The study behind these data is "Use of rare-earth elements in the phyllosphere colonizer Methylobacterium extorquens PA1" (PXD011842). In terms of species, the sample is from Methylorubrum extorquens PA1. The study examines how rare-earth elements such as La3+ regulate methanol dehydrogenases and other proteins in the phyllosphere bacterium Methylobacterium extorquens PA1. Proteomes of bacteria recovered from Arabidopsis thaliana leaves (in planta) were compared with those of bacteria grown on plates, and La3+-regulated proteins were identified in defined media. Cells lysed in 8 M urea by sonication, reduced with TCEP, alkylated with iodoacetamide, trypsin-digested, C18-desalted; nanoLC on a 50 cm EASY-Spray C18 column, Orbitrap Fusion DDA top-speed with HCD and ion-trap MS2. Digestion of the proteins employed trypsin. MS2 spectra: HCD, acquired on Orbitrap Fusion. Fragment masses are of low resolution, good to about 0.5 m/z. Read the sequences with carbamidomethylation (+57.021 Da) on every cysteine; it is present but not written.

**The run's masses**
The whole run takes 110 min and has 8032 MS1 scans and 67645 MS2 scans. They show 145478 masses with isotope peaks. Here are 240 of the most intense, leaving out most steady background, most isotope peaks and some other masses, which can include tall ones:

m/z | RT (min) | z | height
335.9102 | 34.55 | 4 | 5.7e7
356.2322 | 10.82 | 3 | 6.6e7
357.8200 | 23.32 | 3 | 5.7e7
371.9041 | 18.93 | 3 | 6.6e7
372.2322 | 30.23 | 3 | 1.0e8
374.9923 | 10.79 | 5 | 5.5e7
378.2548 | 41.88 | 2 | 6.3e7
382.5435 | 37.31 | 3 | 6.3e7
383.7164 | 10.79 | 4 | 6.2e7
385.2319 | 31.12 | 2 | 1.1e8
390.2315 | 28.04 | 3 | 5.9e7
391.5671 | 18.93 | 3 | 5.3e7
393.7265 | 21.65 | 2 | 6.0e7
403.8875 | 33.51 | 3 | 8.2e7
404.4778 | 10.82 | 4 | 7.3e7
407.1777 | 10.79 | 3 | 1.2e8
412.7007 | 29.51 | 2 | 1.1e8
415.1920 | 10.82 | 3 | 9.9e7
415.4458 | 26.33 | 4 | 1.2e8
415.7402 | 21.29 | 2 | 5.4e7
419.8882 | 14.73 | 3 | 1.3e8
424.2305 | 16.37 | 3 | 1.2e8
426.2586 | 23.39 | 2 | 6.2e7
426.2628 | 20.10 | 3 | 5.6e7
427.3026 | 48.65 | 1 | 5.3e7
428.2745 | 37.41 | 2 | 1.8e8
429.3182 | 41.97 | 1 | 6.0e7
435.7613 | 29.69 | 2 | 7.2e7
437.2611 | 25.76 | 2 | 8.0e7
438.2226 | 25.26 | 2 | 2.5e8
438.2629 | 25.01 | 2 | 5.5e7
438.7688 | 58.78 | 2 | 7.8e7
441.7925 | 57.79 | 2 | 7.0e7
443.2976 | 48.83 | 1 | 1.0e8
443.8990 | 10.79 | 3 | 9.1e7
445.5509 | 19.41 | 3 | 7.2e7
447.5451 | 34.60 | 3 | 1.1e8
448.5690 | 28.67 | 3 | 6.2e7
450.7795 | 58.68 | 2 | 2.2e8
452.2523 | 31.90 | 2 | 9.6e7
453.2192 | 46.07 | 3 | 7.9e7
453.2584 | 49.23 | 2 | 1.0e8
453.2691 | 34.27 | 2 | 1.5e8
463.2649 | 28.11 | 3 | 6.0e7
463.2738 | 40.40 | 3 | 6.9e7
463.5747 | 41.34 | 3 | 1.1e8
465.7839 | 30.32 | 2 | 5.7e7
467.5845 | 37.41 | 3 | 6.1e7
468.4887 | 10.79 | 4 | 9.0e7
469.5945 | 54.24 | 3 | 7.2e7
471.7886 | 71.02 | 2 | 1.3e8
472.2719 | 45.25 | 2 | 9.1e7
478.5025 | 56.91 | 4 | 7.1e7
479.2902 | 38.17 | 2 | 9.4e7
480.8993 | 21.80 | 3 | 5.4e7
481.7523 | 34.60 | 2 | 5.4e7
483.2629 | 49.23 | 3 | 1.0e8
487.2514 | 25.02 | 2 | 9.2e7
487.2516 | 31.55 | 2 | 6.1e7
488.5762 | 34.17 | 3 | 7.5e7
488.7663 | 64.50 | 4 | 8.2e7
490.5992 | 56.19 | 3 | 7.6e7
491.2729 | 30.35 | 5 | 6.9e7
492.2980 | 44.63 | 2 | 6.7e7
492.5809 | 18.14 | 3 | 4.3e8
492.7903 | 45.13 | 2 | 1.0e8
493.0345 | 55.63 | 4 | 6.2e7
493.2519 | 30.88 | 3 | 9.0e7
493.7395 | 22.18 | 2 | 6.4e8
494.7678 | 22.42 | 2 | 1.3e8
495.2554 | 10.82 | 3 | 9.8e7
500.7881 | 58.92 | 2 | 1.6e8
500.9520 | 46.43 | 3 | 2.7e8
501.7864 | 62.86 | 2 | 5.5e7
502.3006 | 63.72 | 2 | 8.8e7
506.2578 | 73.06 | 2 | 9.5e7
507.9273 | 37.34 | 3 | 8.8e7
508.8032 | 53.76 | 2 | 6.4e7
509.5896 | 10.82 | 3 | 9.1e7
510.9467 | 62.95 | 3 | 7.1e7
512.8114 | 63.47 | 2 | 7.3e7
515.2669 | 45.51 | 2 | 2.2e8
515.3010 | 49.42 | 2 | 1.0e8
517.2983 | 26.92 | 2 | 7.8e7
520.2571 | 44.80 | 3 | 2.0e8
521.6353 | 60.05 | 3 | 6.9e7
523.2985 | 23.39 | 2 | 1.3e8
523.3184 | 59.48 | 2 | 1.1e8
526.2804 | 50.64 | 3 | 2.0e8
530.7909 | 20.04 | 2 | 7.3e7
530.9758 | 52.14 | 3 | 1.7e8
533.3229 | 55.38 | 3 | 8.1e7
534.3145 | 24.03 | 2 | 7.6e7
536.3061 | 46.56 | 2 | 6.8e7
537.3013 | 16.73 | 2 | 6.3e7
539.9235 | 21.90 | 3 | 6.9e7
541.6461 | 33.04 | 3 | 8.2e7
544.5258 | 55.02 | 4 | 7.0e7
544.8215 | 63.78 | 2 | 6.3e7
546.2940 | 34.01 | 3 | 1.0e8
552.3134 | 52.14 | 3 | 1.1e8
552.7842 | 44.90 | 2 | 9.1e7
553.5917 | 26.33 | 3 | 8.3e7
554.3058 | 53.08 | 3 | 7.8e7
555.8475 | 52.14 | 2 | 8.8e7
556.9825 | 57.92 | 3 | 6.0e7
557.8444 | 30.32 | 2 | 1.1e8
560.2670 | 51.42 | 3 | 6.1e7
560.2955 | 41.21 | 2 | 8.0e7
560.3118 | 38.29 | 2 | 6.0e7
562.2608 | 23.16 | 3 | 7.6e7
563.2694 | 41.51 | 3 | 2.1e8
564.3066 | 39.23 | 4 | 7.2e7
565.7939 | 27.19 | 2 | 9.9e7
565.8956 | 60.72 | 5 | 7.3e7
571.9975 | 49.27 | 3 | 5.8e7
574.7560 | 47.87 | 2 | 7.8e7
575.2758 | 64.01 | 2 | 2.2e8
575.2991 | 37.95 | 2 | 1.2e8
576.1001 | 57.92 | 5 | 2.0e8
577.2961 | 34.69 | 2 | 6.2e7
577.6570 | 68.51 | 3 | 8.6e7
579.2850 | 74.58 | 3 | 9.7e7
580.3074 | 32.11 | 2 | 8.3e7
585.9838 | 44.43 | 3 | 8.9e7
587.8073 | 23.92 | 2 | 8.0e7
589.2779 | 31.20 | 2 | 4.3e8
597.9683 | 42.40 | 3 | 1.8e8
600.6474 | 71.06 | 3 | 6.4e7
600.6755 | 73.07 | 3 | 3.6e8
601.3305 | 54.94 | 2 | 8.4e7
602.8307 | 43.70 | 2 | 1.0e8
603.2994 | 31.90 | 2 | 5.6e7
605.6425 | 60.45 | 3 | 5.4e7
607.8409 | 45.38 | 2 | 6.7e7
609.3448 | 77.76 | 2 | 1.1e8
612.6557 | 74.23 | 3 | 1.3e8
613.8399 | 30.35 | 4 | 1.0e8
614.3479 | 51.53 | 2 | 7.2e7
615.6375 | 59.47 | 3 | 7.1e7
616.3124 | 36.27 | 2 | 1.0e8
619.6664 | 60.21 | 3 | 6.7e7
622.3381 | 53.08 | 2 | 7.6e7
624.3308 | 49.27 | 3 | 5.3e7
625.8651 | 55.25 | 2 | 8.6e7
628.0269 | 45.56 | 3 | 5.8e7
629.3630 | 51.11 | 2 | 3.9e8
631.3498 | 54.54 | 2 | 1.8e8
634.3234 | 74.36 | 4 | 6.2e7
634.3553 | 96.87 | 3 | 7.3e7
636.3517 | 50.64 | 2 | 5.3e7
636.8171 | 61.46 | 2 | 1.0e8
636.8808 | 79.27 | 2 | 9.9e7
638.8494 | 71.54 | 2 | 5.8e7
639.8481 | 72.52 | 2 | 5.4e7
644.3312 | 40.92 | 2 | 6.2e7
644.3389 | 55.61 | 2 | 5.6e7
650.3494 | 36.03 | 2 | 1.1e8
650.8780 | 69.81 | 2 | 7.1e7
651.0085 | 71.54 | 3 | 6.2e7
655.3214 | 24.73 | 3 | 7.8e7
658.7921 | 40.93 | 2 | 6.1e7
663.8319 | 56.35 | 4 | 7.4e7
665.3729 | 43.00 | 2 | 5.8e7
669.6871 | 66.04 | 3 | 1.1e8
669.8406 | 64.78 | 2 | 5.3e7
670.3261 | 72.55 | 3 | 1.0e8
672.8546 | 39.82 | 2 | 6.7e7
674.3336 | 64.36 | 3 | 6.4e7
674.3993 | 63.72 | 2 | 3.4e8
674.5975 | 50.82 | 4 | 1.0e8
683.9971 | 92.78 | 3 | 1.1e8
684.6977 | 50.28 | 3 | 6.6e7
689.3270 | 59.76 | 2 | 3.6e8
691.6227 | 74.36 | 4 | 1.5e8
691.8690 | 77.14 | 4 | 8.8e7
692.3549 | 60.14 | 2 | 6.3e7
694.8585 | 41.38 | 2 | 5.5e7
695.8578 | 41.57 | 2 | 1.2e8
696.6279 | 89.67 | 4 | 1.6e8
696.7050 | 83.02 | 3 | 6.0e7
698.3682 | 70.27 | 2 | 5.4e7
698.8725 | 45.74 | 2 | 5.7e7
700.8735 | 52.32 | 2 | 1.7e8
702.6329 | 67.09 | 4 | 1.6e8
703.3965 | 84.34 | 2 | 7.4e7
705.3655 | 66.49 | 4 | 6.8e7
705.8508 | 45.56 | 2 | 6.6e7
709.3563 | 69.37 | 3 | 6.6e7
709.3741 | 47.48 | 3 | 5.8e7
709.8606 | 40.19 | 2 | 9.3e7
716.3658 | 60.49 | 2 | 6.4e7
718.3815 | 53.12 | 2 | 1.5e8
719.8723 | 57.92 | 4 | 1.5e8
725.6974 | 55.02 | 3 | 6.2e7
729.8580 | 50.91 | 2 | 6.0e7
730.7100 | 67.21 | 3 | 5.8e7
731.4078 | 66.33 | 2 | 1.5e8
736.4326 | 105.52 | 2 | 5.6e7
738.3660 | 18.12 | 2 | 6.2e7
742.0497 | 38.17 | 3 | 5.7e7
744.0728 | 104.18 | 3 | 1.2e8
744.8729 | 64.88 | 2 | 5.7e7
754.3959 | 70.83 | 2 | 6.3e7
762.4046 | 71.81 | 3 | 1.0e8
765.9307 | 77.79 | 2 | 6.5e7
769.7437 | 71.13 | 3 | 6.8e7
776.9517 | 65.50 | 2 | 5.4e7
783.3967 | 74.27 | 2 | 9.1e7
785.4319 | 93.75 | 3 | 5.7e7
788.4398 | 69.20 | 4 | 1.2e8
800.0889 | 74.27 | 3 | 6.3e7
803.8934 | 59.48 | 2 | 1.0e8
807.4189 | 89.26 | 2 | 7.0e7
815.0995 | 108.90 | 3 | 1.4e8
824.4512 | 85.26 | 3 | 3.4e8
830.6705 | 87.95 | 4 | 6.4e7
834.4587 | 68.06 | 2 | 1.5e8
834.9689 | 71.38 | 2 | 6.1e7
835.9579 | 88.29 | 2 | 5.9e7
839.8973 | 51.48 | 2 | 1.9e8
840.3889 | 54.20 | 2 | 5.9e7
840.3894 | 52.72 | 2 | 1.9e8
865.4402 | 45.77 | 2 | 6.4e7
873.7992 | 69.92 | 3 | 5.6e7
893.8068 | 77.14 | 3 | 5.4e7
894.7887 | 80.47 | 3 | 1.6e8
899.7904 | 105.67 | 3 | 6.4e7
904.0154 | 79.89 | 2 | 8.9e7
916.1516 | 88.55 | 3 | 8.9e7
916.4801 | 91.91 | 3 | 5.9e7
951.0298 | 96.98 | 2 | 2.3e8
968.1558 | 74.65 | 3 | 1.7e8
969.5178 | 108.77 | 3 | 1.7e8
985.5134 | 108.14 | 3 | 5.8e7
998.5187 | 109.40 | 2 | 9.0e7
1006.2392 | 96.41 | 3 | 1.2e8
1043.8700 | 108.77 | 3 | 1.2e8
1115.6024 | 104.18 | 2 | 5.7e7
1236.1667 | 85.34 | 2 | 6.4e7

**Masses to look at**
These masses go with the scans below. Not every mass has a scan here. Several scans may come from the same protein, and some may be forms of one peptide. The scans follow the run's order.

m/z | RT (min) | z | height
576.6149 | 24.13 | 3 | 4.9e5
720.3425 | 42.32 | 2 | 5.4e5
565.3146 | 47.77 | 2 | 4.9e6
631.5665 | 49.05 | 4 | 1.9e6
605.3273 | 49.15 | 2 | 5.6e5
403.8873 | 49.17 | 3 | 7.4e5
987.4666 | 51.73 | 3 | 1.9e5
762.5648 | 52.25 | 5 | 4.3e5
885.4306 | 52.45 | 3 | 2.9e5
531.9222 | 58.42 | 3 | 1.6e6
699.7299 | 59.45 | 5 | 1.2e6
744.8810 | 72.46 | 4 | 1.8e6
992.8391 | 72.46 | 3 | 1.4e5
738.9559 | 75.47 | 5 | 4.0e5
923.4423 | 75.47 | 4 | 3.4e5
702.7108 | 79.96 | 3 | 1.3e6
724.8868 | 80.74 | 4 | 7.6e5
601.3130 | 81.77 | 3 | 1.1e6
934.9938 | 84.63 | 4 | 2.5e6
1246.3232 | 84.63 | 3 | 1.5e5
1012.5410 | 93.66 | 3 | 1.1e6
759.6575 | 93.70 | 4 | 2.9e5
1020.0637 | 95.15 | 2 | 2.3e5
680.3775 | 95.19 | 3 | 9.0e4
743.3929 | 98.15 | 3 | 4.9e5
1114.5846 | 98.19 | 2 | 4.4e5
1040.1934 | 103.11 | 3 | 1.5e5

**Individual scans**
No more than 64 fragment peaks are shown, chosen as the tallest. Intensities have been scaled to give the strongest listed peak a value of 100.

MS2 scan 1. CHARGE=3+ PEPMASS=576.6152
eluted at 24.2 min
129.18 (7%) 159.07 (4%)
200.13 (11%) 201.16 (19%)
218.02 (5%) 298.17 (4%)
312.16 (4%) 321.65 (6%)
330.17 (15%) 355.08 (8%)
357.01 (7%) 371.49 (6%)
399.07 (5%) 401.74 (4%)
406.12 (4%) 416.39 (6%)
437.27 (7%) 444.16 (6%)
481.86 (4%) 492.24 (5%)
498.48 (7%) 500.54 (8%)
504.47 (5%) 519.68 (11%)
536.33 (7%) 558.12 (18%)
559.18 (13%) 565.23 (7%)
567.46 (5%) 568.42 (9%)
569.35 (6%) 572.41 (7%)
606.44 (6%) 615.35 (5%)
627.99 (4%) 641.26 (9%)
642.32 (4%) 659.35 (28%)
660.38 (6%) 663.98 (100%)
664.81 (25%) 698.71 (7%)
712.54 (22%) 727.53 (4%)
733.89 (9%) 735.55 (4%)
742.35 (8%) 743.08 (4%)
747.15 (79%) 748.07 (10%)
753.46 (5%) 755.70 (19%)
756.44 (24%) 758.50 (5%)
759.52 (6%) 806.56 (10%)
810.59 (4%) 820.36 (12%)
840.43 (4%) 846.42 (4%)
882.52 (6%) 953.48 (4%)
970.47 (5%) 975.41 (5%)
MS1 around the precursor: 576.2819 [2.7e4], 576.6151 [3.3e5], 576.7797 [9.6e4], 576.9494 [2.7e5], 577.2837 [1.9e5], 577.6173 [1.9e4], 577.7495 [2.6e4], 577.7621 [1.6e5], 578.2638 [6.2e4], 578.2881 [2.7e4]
Ions assigned:
  218.02 y2 +QA
  970.47 y9
  572.41 b5
  659.35 b6 +S
  330.17 b6^2
  758.50 b7 +V
  558.12 b10^2 +AER
  663.98 b12^2 +PD
  712.54 b13^2 +P
  755.70 b14^2 +S
  820.36 b15^2 +Q
  200.13 y2-H2O
  641.26 b6-H2O
  747.15 b14-H2O^2
  660.38 b6 M+1
Sequence: DRQTASVAERPDPSQA (prob. 99%)

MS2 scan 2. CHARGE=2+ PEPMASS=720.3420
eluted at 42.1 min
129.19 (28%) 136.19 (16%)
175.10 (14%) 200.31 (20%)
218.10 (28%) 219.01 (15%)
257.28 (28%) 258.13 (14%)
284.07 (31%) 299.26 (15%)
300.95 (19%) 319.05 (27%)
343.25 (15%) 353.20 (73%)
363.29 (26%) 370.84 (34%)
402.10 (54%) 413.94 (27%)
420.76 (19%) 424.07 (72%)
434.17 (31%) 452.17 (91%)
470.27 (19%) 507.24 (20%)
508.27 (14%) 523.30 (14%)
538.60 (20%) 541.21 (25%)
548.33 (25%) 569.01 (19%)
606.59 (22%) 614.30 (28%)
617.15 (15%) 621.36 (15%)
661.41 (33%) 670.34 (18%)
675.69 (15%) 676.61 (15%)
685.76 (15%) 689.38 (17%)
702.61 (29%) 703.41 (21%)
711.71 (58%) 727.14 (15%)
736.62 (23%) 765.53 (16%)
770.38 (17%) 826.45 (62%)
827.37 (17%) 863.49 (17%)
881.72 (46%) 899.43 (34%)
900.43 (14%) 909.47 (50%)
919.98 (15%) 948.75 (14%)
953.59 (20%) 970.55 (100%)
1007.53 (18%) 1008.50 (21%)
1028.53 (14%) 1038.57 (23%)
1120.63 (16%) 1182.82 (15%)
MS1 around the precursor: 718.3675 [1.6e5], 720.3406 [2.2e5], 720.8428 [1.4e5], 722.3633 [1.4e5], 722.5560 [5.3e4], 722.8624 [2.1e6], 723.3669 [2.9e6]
Relative to scan 1, this peptide measures about 288.15 Da lighter. Shared peaks include that scan's y2 and y9. Moved by the same mass: that scan's b5 to 284.07 (b3 here), b7 to 470.27 (b5 here).
Ions assigned:
  218.10 y2 +QA
  402.10 y4 +PS
  614.30 y6 +PD
  770.38 y7 +R
  899.43 y8 +E
  970.55 y9 +A
  284.07 b3 +[-17.0265]-QTA
  470.27 b5 +SV
  541.21 b6 +A
  670.34 b7 +E
  826.45 b8 +R
  1038.57 b10 +PD
  353.20 b4-H2O
  452.17 b5-H2O
  523.30 b6-H2O
  343.25 a4
  711.71 prec-H2O^2
  827.37 b8 M+1
  900.43 y8 M+1
Sequence: [-17.0265]-QTASVAERPDPSQA (prob. 99%)

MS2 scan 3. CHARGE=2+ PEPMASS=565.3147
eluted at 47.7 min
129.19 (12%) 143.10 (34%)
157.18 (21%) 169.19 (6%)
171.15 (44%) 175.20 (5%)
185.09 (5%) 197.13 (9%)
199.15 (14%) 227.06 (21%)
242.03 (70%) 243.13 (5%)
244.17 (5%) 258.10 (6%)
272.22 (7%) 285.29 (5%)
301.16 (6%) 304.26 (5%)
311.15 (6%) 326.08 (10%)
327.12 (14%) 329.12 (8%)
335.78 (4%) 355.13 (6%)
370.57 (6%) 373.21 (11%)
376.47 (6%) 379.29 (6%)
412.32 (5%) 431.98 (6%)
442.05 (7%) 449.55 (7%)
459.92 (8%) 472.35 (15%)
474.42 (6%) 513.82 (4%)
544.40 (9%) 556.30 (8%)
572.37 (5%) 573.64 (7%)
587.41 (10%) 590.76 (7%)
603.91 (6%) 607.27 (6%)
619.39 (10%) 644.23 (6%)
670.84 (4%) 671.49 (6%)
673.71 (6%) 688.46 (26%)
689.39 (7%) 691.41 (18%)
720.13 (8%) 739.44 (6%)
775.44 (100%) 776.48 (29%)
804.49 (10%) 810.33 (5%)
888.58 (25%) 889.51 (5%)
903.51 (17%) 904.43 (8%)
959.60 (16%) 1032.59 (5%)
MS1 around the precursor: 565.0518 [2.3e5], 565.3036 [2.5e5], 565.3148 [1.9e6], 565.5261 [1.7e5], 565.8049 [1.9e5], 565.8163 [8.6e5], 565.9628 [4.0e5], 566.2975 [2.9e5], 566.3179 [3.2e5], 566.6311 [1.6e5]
Ions assigned:
  175.20 y1 +R
  272.22 y2 +P
  373.21 y3 +T
  472.35 y4 +V
  587.41 y5 +D
  688.46 y6 +T
  775.44 y7 +S
  888.58 y8 +I
  959.60 y9 +A
  171.15 b2 +GL
  242.03 b3 +A
  157.18 y1-H2O
  739.44 b8-H2O
  143.10 a2
  689.39 y6 M+1
  776.48 y7 M+1
  889.51 y8 M+1
Sequence: GLAISTDVTPR (prob. 99%)

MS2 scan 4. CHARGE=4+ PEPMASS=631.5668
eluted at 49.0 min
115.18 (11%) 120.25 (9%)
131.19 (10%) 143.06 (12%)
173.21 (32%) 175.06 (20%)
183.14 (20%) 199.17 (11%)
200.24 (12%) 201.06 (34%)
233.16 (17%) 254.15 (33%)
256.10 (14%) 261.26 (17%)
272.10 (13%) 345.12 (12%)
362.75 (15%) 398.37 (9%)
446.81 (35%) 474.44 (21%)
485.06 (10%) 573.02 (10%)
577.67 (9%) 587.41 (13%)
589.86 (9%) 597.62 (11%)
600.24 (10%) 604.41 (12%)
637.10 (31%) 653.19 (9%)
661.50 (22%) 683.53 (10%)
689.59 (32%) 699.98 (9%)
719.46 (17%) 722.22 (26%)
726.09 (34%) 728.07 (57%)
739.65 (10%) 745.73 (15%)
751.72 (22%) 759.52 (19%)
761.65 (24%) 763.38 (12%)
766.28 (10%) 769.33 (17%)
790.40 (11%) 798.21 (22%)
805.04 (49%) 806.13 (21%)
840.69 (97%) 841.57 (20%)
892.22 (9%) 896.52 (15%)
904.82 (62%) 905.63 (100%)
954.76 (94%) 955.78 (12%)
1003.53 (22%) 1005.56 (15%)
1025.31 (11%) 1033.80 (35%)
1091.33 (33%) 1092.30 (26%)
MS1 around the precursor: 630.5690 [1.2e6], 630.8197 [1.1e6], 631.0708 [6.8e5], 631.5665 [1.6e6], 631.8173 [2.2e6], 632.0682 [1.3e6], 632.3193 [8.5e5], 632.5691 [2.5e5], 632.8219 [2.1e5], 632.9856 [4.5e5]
Ions assigned:
  175.06 y1 +R
  474.44 y4 +ALD
  587.41 y5 +I
  362.75 y6^2 +H
  398.37 y7^2 +A
  446.81 y8^2 +P
  661.50 y12^2
  726.09 y13^2 +E
  761.65 y14^2 +A
  805.04 y15^2 +S
  840.69 y16^2 +A
  904.82 y17^2 +E
  954.76 y18^2 +V
  637.10 y18^3
  1033.80 y20^2 +GT
  689.59 y20^3
  1091.33 y21^2 +D
  728.07 y21^3
  201.06 b2 +LS
  183.14 b2-H2O
  254.15 b3-H2O
  173.21 a2
  272.10 b3 or y2-H2O
Sequence: LSAADGTVEASAETGRDPAHIALDR (prob. 99%)

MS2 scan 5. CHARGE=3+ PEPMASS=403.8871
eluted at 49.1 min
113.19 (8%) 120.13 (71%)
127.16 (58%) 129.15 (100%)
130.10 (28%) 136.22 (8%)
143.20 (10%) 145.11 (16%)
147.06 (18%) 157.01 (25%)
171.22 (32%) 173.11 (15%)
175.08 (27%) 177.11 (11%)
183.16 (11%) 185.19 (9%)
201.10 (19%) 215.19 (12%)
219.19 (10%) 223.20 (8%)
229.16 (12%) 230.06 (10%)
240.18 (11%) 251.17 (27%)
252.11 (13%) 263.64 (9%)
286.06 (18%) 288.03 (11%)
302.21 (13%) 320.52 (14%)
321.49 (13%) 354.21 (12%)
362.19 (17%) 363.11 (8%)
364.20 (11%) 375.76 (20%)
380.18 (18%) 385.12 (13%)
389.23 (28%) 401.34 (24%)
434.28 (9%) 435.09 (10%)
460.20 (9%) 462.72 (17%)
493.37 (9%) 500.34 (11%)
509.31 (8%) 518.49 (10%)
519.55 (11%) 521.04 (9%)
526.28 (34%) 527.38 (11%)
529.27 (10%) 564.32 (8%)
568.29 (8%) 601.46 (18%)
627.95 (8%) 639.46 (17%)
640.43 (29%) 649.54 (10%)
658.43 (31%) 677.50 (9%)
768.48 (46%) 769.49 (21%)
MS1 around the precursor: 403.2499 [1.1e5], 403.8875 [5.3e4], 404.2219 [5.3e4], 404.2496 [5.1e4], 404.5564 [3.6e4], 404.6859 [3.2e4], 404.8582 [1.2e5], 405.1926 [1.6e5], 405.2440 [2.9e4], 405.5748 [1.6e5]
Ions assigned:
  147.06 y1 +K
  389.23 y3 +LE
  526.28 y4 +H
  639.46 y5 +L
  320.52 y5^2
  768.48 y6 +E
  434.28 y7^2 +V
  462.72 y8^2 +G
  519.55 y9^2 +L
  173.11 b2 +GD
  129.15 y1-H2O
  145.11 a2
  286.06 b3 or b6^2
  385.12 y10^3 or y6^2
  527.38 y4 M+1
  769.49 y6 M+1
Sequence: GDLGVELHLEK (prob. 99%)

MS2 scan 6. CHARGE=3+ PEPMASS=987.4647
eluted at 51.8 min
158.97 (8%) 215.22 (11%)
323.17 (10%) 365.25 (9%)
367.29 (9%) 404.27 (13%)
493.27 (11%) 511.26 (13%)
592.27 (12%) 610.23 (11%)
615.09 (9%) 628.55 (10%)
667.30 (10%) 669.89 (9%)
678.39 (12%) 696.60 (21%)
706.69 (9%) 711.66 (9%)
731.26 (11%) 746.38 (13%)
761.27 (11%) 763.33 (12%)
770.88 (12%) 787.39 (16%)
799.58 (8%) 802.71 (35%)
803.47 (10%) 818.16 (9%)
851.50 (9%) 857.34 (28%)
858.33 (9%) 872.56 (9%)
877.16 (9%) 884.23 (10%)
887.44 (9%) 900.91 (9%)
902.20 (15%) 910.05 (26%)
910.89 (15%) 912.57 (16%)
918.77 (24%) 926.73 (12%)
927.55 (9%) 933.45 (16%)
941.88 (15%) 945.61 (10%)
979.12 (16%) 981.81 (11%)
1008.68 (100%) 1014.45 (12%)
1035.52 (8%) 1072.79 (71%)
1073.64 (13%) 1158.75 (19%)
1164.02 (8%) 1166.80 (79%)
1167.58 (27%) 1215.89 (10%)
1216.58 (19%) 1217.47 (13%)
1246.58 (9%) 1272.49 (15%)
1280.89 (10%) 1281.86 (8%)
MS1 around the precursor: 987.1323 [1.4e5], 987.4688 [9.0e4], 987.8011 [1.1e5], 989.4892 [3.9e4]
Ions assigned:
  404.27 y4
  787.39 y8
  802.71 y15^2
  1008.68 y19^2
  1072.79 y21^2 +GA
  1166.80 y23^2 +GM
  1216.58 y24^2 +V
  1280.89 y25^2 +Q
  511.26 b5-H2O
  610.23 b6-H2O
  669.89 b14-H2O^2
  215.22 a2 or y2-NH3
  667.30 b7-H2O or y19-H2O^3
  981.81 prec-H2O^3
Sequence: ELGTQVGMGAPVSEPDYGQQ[+0.9840]KGPNDTAGR (prob. 35%) or ELGTQVGMGAPVSEPDYGQ[+0.9840]QKGPNDTAGR (prob. 30%) or ELGTQVGMGAPVSEPDYGQQKGPN[+0.9840]DTAGR (prob. 15%)
The fragments leave the site open.

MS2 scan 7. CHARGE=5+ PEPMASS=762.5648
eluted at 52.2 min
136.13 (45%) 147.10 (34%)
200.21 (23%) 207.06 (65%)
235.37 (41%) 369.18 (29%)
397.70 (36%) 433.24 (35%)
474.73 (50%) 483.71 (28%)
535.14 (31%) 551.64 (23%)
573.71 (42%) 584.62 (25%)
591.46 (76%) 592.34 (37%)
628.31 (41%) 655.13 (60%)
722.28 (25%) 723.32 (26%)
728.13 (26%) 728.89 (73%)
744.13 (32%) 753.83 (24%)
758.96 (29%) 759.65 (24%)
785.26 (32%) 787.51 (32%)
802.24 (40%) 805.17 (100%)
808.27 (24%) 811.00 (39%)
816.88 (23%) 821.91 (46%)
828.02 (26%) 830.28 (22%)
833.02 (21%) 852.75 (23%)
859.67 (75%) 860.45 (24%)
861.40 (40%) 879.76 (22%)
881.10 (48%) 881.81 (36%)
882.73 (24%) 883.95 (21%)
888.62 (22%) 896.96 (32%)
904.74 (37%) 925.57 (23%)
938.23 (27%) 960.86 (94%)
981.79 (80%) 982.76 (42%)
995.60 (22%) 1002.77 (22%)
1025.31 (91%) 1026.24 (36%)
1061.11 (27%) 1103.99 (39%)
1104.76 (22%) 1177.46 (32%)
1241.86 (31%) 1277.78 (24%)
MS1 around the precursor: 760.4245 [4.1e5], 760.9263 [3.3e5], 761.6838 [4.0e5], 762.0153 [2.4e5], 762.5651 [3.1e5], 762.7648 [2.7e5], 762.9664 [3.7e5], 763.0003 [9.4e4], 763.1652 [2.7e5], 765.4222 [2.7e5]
Ions assigned:
  147.10 y1 +K
  591.46 y5
  830.28 y15^2
  938.23 y17^2 +SE
  981.79 y18^2 +S
  1103.99 y20^2 +DE
  1177.46 y21^2 +F
  785.26 y21^3
  1241.86 y22^2 +E
  881.10 y24^3 +SA
  904.74 y25^3 +A
  369.18 b7^2
  397.70 b8^2 +G
  433.24 b9^2 +A
  483.71 b10^2 +T
  628.31 b13^2 +MAS
  859.67 b17^2
  758.96 prec-H2O^5
  592.34 y5 M+1
Sequence: TGRDGIHGATMASAEFDESSESKRPTVQVGDPFAEK with an M+1 precursor (prob. 90%)

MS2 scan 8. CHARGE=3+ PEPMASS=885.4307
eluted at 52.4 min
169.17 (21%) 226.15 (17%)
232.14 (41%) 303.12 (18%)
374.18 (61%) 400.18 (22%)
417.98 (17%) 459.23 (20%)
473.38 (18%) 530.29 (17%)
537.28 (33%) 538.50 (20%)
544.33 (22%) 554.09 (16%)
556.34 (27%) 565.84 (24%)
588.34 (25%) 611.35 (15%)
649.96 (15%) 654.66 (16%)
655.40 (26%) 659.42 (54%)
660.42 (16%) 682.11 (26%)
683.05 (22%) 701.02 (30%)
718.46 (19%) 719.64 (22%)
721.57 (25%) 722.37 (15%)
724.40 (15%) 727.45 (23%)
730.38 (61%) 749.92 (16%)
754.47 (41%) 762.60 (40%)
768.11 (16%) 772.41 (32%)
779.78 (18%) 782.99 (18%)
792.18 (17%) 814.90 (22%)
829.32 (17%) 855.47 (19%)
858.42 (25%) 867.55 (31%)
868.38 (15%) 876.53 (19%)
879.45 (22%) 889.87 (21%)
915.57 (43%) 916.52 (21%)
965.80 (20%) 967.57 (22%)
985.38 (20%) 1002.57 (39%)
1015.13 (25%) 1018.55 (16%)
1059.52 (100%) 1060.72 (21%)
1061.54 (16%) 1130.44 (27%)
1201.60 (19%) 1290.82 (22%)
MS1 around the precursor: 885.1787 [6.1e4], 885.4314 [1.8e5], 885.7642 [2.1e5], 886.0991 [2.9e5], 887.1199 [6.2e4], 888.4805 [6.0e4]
Ions assigned:
  232.14 y2 +GR
  374.18 y4 +AA
  473.38 y5 +V
  544.33 y6 +A
  659.42 y7 +D
  730.38 y8 +A
  858.42 y9 +Q
  915.57 y10 +G
  1002.57 y11 +S
  1059.52 y12 +G
  530.29 y12^2
  1130.44 y13 +A
  1201.60 y14 +A
  792.18 y19^2
  772.41 b9
  829.32 b10 +G
  985.38 b12 +GV
  727.45 b18^2
  400.18 b5-H2O
  718.46 b18-H2O^2
  889.87 b23-H2O^2
  303.12 y3 or a4
  879.45 prec-H2O^3
  660.42 y7 M+1
  916.52 y10 M+1
  1060.72 y12 M+1
Sequence: ESGGSPGTVGGVSGPVGAAAGSGQADAVAAGR (prob. 99%)

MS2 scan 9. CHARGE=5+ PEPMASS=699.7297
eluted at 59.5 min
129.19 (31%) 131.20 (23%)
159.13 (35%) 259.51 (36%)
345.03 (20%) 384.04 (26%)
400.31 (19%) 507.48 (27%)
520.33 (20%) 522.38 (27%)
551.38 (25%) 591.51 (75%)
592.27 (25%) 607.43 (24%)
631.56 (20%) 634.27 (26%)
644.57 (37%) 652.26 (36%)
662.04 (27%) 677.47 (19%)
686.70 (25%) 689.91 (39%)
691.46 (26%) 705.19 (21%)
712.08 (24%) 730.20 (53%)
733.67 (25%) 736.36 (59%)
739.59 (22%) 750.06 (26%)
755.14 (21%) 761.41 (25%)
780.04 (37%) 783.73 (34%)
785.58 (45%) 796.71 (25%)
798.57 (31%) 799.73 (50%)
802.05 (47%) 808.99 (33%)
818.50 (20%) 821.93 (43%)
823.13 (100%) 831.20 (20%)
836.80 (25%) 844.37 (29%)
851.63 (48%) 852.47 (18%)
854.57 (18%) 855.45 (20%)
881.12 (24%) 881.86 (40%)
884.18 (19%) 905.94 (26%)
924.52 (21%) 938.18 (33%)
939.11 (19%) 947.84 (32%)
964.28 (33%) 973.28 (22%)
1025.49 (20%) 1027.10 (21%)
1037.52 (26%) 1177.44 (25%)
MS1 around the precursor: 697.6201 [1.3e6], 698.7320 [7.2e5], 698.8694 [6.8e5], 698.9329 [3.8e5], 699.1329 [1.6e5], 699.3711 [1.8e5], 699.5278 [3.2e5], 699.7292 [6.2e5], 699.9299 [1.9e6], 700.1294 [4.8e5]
Ions assigned:
  591.51 y5
  644.57 y12^2
  938.18 y17^2
  736.36 y20^3 +DES
  1177.44 y21^2 +F
  881.12 y24^3 +SAE
  551.38 b6
  652.26 b7 +T
  783.73 b8 +M
  854.57 b9 +A
  129.19 y1-H2O
Sequence: DGIHGATMASAEFDESSESKRPTVQVGDPFAEK with an M+1 precursor (prob. 70%)

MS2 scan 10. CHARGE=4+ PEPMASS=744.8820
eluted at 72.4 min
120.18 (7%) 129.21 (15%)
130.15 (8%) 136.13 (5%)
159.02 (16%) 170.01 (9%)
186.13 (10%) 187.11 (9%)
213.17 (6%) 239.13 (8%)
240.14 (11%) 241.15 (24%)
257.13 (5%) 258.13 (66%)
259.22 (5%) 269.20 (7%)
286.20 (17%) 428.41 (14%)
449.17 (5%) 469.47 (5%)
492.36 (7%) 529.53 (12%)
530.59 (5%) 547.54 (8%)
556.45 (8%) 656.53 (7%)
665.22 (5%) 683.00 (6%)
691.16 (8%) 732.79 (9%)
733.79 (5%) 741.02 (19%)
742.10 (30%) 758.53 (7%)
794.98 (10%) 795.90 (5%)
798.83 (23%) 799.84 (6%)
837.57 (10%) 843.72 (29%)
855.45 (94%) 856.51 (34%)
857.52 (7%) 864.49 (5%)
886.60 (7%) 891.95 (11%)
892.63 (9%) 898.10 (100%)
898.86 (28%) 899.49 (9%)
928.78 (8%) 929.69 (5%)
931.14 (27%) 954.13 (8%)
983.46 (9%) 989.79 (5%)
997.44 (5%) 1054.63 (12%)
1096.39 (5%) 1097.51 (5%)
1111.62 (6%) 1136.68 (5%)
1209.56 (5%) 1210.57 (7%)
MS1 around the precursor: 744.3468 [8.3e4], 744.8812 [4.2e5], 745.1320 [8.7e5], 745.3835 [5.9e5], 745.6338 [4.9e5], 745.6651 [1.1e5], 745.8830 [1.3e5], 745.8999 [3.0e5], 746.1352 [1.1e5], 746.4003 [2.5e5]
Ions assigned:
  529.53 y5
  758.53 y8 +GGD
  855.45 y9 +P
  428.41 y9^2
  983.46 y10 +K
  492.36 y10^2
  1111.62 y11 +Q
  556.45 y11^2
  1210.57 y12 +V
  656.53 y13^2 +T
  742.10 y15^2 +GN
  798.83 y16^2 +L
  928.78 y18^2 +FI
  665.22 y19^3 +H
  1054.63 y20^2 +D
  843.72 y23^3 +EQY
  898.10 y24^3 +Y
  931.14 y25^3 +V
  286.20 b2 +WV
  449.17 b3 +Y
  257.13 y2-NH3
  258.13 a2
  837.57 y9-H2O or y23-H2O^3
  120.18 immonium F
  136.13 immonium Y
  159.02 immonium W
  530.59 y5 M+1
  856.51 y9 M+1
Sequence: WVYEQYDHFILGNTVQKPGGDAAIVR (prob. 99%)

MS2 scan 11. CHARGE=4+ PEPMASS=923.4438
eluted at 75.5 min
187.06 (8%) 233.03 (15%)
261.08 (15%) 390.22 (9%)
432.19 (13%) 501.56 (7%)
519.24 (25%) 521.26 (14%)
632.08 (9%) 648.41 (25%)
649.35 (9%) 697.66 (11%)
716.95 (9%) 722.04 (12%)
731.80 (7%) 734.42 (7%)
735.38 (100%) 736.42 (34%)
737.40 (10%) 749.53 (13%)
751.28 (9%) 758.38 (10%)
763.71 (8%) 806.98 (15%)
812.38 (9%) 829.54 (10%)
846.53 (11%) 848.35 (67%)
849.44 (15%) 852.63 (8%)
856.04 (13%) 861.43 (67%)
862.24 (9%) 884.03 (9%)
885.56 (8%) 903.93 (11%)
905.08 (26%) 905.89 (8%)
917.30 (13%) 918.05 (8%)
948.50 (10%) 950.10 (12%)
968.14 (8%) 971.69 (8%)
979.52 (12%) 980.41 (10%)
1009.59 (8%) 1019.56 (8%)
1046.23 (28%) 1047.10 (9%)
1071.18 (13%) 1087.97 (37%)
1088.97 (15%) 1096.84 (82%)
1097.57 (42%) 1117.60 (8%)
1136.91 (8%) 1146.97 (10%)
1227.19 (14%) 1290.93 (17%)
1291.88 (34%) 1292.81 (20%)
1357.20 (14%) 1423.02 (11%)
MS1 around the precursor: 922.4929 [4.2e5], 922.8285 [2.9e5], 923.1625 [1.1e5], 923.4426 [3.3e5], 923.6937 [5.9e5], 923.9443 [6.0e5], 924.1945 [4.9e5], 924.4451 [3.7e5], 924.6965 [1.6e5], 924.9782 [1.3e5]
Ions assigned:
  432.19 y3 +QER
  519.24 y4 +S
  648.41 y5 +E
  735.38 y6 +S
  848.35 y7 +L
  979.52 y8 +M
  1046.23 b19^2
  1096.84 b20^2 +T
  861.43 b23^3 +PYE
  905.08 b24^3 +M
  971.69 b18-H2O^2
  1136.91 b21-NH3^2
  1290.93 b12 or b23^2
  649.35 y5 M+1
  736.42 y6 M+1
  849.44 y7 M+1
Sequence: GDLGVELHLEKVPTREEGMTPYEMMLSESQER (prob. 90%)

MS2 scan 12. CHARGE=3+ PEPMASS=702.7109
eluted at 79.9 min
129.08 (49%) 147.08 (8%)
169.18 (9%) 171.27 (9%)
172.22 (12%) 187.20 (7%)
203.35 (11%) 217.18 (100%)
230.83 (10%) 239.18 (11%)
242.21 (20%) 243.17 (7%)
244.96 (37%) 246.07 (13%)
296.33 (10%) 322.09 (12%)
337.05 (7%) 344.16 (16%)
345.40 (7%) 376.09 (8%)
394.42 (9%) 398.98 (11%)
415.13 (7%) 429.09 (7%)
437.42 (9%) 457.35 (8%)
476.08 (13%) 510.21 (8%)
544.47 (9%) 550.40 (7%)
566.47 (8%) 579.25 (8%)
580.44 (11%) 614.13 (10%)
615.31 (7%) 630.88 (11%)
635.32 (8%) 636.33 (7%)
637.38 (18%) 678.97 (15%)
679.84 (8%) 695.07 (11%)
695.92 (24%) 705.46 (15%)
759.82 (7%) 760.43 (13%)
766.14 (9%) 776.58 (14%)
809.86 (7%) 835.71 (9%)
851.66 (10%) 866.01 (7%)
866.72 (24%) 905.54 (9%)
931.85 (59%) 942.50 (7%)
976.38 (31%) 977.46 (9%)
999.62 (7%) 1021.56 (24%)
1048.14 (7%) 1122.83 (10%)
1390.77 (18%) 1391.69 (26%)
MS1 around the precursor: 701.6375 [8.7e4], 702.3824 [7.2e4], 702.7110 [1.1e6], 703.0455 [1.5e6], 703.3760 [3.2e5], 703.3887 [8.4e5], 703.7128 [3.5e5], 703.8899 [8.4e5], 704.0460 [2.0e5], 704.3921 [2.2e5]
Ions assigned:
  147.08 y1 +K
  705.46 y6
  776.58 y7 +A
  905.54 y8 +E
  976.38 y9 +A
  1390.77 y13
  695.92 y13^2
  759.82 y14^2 +K
  866.01 y16^2 +VL
  931.85 y17^2 +M
  244.96 b2 +ML
  376.09 b3 +M
  129.08 y1-H2O
  217.18 a2
  977.46 y9 M+1
Sequence: MLMVLKPGMEAEAQAIFVK (prob. 99%)

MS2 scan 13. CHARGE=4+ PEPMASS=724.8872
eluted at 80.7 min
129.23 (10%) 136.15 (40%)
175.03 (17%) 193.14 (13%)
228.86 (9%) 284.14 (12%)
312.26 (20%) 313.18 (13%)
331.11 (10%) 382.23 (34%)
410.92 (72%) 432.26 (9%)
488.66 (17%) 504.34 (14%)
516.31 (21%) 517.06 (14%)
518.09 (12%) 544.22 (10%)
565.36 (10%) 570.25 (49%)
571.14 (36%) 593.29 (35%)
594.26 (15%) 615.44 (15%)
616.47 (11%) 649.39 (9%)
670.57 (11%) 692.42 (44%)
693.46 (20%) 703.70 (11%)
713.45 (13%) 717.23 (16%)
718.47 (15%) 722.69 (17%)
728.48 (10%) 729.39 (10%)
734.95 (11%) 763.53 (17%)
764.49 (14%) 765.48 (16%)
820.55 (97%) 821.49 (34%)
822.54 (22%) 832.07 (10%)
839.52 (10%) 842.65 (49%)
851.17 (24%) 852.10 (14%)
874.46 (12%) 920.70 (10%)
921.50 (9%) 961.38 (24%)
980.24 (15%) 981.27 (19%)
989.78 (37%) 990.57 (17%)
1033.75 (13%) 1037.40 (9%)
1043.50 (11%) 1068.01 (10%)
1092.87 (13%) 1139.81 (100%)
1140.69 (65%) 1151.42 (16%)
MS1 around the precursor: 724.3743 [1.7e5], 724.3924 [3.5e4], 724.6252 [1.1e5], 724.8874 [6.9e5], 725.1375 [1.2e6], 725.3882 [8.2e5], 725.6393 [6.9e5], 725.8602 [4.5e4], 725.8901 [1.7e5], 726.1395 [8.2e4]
Ions assigned:
  175.03 y1 +R
  312.26 y2 +H
  516.31 y4 +GF
  615.44 y5 +V
  728.48 y6 +L
  842.65 y8 +GG
  1139.81 y11 +PTV
  570.25 y11^2
  765.48 y15^2
  851.17 y17^2 +GN
  961.38 y19^2 +GY
  989.78 y20^2 +G
  1068.01 y22^2 +GV
  920.70 y29^3
  593.29 b6
  692.42 b7 +V
  763.53 b8 +A
  382.23 b8^2
  820.55 b9 +G
  410.92 b9^2
  1033.75 b12 +VGG
  136.15 immonium Y
  594.26 b6 M+1
  693.46 b7 M+1
  821.49 b9 M+1
  1140.69 y11 M+1
Sequence: HLVSGVVAGVGGYGNSFGVPTVGGLVGFHR (prob. 99%)

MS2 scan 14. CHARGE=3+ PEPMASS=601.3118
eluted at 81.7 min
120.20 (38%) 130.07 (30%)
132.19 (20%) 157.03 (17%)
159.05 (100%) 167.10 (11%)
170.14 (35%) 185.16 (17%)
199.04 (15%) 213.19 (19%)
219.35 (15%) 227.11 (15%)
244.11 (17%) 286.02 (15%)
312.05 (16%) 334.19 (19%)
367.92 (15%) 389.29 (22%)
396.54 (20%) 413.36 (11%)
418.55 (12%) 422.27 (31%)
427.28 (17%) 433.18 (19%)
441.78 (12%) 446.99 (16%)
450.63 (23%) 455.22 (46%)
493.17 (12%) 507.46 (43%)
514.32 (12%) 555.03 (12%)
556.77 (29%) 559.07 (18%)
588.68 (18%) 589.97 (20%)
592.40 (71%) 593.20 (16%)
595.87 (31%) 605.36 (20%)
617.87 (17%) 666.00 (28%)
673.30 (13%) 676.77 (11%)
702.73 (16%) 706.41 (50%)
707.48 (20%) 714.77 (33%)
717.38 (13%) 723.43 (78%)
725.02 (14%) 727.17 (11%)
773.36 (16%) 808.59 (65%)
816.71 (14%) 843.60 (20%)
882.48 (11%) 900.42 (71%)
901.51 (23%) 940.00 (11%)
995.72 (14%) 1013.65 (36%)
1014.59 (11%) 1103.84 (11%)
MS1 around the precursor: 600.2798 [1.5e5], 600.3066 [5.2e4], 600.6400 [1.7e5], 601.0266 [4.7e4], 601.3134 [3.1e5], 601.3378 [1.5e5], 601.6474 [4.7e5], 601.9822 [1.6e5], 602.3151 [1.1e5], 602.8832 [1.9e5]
Ions assigned:
  389.29 y3 +TLR
  605.36 y5 +TD
  706.41 y6 +T
  843.60 y7 +H
  422.27 y7^2
  900.42 y8 +G
  450.63 y8^2
  1013.65 y9 +I
  507.46 y9^2
  556.77 y10^2 +V
  592.40 y11^2 +A
  666.00 y12^2 +F
  723.43 y13^2 +D
  808.59 y15^2 +GL
  244.11 b2 +WG
  882.48 y8-H2O
  120.20 immonium F
  159.05 immonium W
  901.51 y8 M+1
  1014.59 y9 M+1
Sequence: WGLDFAVIGHTTDTLR (prob. 99%)

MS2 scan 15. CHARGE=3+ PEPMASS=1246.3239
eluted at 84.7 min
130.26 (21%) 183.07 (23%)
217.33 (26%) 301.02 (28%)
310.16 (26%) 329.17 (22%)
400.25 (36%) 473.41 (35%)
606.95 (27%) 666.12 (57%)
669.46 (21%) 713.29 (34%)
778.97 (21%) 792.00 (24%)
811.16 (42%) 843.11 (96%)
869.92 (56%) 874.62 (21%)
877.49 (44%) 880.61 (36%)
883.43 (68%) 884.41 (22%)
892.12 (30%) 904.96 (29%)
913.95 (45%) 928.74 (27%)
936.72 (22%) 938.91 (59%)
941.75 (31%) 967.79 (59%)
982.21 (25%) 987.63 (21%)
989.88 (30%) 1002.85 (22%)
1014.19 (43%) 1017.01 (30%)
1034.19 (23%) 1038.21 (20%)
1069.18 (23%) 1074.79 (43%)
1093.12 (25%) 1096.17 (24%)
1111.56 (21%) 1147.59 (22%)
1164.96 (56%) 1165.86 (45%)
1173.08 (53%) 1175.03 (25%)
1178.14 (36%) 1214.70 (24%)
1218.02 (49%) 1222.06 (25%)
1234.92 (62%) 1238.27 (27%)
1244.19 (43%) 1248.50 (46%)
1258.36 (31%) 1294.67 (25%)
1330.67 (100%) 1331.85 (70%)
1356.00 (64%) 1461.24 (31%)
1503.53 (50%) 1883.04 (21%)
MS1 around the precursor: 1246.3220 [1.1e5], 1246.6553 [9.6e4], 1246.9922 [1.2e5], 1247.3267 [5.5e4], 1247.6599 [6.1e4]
Ions assigned:
  874.62 y8
  1330.67 y12
  666.12 y12^2
  843.11 y15^2 +PEK
  928.74 y17^2 +GN
  1173.08 y21^2
  892.12 y24^3 +ITD
  329.17 b3 +NIT
  400.25 b4 +A
  880.61 b9
  811.16 b16^2
  941.75 b18^2 +NF
  1461.24 b28^2
  1017.01 b29^3 +Q
  130.26 y1-NH3
  987.63 y9-H2O
  1331.85 y12 M+1
Sequence: NITAVGARPLAITDNLNFGNPEKPEVMGQLVGCLK (prob. 90%)

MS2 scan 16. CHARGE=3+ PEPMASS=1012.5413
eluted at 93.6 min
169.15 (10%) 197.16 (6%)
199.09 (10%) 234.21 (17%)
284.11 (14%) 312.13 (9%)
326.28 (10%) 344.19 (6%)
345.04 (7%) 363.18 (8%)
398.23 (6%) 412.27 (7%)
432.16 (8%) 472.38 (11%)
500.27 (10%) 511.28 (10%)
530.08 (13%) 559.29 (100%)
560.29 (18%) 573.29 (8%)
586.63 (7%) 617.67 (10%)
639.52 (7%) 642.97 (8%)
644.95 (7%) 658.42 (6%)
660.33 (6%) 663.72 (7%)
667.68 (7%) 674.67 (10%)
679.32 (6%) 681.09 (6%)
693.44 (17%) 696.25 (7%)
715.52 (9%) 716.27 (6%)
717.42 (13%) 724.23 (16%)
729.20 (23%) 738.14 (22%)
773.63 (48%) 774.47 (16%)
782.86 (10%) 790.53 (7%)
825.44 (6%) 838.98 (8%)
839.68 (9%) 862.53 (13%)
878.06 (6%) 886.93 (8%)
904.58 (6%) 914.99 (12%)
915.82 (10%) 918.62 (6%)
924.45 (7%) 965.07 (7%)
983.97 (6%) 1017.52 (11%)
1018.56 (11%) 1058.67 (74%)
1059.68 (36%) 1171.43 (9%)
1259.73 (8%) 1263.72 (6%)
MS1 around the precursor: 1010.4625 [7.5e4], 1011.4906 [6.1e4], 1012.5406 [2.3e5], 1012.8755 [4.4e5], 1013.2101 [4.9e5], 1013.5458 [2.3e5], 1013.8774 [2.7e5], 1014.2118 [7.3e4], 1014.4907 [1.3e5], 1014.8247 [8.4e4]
Ions assigned:
  234.21 y2 +SK
  363.18 y3 +E
  559.29 y5 +PV
  658.42 y6 +V
  715.52 y7 +G
  862.53 y8 +F
  1058.67 y10 +PV
  530.08 y10^2
  199.09 b2 +VV
  312.13 b3 +I
  511.28 b6 +AGA
  696.25 b9 +GGA
  904.58 b11 +AH
  1017.52 b12 +L
  738.14 b17^2
  773.63 b18^2 +A
  838.98 b19^2 +M
  693.44 b16-H2O^2
  412.27 a5
  560.29 y5 M+1
  1059.68 y10 M+1
Sequence: VVIAGAGGAAHLPGMTAAMTSLPVFGVPVESK (prob. 99%)

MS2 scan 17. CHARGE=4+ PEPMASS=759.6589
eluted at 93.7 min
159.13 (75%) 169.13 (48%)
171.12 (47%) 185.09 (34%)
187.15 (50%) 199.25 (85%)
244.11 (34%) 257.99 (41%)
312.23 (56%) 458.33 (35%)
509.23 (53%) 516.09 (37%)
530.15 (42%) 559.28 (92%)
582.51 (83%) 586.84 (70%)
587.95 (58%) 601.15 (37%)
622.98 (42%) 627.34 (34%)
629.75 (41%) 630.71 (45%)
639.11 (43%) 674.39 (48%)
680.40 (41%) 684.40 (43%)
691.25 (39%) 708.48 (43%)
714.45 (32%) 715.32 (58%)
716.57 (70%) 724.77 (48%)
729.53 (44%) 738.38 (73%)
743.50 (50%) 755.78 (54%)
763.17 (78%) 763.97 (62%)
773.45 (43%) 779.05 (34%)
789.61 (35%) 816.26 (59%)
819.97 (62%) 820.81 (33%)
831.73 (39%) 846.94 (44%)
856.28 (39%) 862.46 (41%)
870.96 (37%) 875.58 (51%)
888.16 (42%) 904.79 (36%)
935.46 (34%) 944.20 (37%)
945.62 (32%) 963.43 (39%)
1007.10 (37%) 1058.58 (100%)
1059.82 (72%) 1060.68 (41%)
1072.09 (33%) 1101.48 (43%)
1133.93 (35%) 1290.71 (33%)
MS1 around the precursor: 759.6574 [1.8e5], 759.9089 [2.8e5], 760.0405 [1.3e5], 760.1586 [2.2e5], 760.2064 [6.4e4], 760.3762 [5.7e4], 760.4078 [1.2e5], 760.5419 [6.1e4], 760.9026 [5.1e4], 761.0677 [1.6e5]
Same neutral mass as scan 16, in a different charge state and at about the same time. The peaks in common include scan 16's b3, b17^2, b18^2, y5, y7, y8 and y10.
Ions assigned:
  559.28 y5
  715.32 y7 +GV
  862.46 y8 +F
  1058.58 y10 +PV
  312.23 b3 +VVI
  738.38 b17^2
  773.45 b18^2 +A
  171.12 a2
Sequence: VVIAGAGGAAHLPGMTAAMTSLPVFGVPVESK (prob. 90%)

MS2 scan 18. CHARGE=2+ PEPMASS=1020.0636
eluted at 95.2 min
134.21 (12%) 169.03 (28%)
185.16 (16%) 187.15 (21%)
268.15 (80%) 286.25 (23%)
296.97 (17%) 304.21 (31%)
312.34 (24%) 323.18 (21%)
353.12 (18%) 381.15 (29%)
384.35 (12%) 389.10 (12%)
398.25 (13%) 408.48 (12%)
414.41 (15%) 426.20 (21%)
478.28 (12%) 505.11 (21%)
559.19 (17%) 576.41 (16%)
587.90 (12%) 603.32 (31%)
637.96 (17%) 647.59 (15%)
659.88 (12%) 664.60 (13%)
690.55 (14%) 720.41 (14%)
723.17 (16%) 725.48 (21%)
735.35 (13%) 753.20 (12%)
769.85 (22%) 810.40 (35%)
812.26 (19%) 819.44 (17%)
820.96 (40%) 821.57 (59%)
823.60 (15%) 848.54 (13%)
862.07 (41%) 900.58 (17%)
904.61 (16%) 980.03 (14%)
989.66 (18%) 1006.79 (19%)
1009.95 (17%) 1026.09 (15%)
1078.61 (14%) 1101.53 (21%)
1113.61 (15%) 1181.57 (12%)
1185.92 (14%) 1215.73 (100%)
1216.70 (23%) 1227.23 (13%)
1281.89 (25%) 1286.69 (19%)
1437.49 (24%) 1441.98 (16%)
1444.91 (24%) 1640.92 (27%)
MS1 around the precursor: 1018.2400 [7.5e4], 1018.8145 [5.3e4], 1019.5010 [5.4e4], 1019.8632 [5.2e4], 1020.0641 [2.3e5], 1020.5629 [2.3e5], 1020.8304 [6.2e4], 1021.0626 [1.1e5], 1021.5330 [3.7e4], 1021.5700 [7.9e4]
Ions assigned:
  304.21 y2 +ER
  603.32 y5 +SPD
  900.58 y8 +LAL
  1215.73 y11 +PFA
  1286.69 y12 +A
  1444.91 y14 +GT
  723.17 y14^2
  1640.92 y16 +PV
  820.96 y16^2
  185.16 b2 +LA
  286.25 b3 +T
  268.15 b3-H2O
  478.28 b5-H2O
  725.48 a8
  1216.70 y11 M+1
Sequence: LATIPVGTAPFALALSPDER (prob. 90%)

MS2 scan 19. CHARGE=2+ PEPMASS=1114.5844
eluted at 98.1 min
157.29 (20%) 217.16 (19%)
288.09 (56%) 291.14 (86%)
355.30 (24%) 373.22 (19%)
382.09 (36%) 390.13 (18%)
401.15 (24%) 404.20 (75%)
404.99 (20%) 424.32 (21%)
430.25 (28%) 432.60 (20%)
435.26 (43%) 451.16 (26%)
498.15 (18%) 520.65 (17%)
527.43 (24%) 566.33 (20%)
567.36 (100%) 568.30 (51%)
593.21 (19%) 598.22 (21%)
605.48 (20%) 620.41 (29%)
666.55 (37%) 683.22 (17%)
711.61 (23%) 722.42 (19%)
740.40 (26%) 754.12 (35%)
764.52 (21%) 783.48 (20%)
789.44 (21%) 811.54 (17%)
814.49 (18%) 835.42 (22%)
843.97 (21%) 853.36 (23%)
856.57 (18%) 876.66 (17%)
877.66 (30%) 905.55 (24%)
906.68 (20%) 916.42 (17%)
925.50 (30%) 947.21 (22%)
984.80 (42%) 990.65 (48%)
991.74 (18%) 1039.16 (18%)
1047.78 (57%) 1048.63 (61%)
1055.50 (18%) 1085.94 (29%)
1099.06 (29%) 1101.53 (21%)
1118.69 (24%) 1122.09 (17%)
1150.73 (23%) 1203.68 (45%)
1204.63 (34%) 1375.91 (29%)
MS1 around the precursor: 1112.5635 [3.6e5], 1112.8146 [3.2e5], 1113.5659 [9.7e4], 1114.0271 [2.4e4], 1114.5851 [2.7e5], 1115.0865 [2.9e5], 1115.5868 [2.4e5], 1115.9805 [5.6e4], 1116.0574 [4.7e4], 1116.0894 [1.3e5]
Ions assigned:
  291.14 y3 +GSK
  404.20 y4 +L
  567.36 y5 +Y
  666.55 y6 +V
  876.66 y8 +PI
  990.65 y9 +N
  1047.78 y10 +G
  1203.68 y12 +GV
  1375.91 y14 +AT
  217.16 b2 +TD
  288.09 b3 +A
  401.15 b4 +I
  711.61 b6 +FY
  853.36 b8 +AA
  764.52 b7-H2O
  835.42 b8-H2O
  373.22 a4
  991.74 y9 M+1
  1204.63 y12 M+1
Sequence: TDAIFYAAATGVGNPIVYLGSK (prob. 99%)

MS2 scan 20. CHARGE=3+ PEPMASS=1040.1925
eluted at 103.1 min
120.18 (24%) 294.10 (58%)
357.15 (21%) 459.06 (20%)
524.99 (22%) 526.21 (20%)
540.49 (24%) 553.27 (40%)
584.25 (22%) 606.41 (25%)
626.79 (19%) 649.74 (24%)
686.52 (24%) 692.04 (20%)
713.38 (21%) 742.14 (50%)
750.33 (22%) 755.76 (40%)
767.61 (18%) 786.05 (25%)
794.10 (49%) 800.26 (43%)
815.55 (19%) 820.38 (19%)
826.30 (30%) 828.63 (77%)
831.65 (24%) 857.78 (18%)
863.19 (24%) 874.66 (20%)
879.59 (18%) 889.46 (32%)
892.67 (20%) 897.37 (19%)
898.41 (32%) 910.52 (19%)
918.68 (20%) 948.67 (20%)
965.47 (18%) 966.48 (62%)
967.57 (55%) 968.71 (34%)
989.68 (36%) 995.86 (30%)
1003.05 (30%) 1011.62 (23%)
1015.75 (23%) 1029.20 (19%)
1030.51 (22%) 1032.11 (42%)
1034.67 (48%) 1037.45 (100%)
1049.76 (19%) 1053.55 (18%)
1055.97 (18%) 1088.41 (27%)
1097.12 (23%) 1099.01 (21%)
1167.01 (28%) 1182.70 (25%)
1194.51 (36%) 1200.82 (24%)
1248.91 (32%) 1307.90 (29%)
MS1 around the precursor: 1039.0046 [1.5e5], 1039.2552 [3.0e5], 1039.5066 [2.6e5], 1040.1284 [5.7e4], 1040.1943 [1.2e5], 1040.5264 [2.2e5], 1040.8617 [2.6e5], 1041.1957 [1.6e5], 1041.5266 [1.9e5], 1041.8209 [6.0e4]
Ions assigned: none made
Sequence: no confident match

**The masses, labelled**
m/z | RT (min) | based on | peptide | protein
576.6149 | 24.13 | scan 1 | DRQTASVAERPDPSQA | purE
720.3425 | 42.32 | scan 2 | [-17.0265]-QTASVAERPDPSQA | purE
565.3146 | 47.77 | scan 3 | GLAISTDVTPR | purL
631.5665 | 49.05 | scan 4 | LSAADGTVEASAETGRDPAHIALDR | mxaE
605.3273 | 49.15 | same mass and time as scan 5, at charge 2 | GDLGVELHLEK | purL
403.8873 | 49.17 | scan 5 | GDLGVELHLEK | purL
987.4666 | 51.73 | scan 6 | ELGTQVGMGAPVSEPDYGQQ[+0.9840]KGPNDTAGR (only a guess) | Uncharacterized protein (A0AAX3WC83), if the peptide is right
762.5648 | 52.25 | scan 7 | TGRDGIHGATMASAEFDESSESKRPTVQVGDPFAEK with an M+1 precursor | purL
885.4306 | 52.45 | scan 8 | ESGGSPGTVGGVSGPVGAAAGSGQADAVAAGR | Uncharacterized protein (A0AAX3WC83)
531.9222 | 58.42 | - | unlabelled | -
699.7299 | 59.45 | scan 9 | DGIHGATMASAEFDESSESKRPTVQVGDPFAEK with an M+1 precursor (uncertain) | purL, if the peptide is right
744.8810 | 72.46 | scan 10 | WVYEQYDHFILGNTVQKPGGDAAIVR | purL
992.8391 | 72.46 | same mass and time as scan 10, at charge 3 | WVYEQYDHFILGNTVQKPGGDAAIVR | purL
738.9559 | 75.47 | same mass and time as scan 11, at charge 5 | GDLGVELHLEKVPTREEGMTPYEMMLSESQER | purL
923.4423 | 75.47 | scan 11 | GDLGVELHLEKVPTREEGMTPYEMMLSESQER | purL
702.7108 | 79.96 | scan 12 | MLMVLKPGMEAEAQAIFVK | purL
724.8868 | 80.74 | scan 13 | HLVSGVVAGVGGYGNSFGVPTVGGLVGFHR | purL
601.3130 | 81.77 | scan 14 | WGLDFAVIGHTTDTLR | purL
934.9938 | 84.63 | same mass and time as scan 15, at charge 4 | NITAVGARPLAITDNLNFGNPEKPEVMGQLVGCLK | purL
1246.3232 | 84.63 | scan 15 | NITAVGARPLAITDNLNFGNPEKPEVMGQLVGCLK | purL
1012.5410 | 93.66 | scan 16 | VVIAGAGGAAHLPGMTAAMTSLPVFGVPVESK | purE
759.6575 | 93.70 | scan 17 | VVIAGAGGAAHLPGMTAAMTSLPVFGVPVESK | purE
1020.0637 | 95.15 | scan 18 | LATIPVGTAPFALALSPDER | mxaE
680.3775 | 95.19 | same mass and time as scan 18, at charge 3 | LATIPVGTAPFALALSPDER | mxaE
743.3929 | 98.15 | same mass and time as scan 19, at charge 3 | TDAIFYAAATGVGNPIVYLGSK | purL
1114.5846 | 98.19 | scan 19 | TDAIFYAAATGVGNPIVYLGSK | purL
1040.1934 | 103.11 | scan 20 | unlabelled | -

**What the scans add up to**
- Scans 1, 2, 16 and 17: 3 peptides of N5-carboxyaminoimidazole ribonucleotide mutase (purE, A0A2N9AT94, Methylorubrum extorquens). These scans cover residues 67-98 and 155-170 of its 170 residues.
- Scans 3, 5, 7, 10, 11, 12, 13, 14, 15 and 19: 10 peptides of Phosphoribosylformylglycinamidine synthase subunit PurL (purL, A0AAX3WEU2, Methylorubrum extorquens). These scans cover residues 144-173, 191-248, 285-351, 418-443, 450-460 and 480-514 of its 741 residues. Scan 9 may belong here too.
- Scans 4 and 18: 2 peptides of MxaE (mxaE, O30796, Methylorubrum extorquens). These scans cover residues 85-109 and 134-153 of its 281 residues.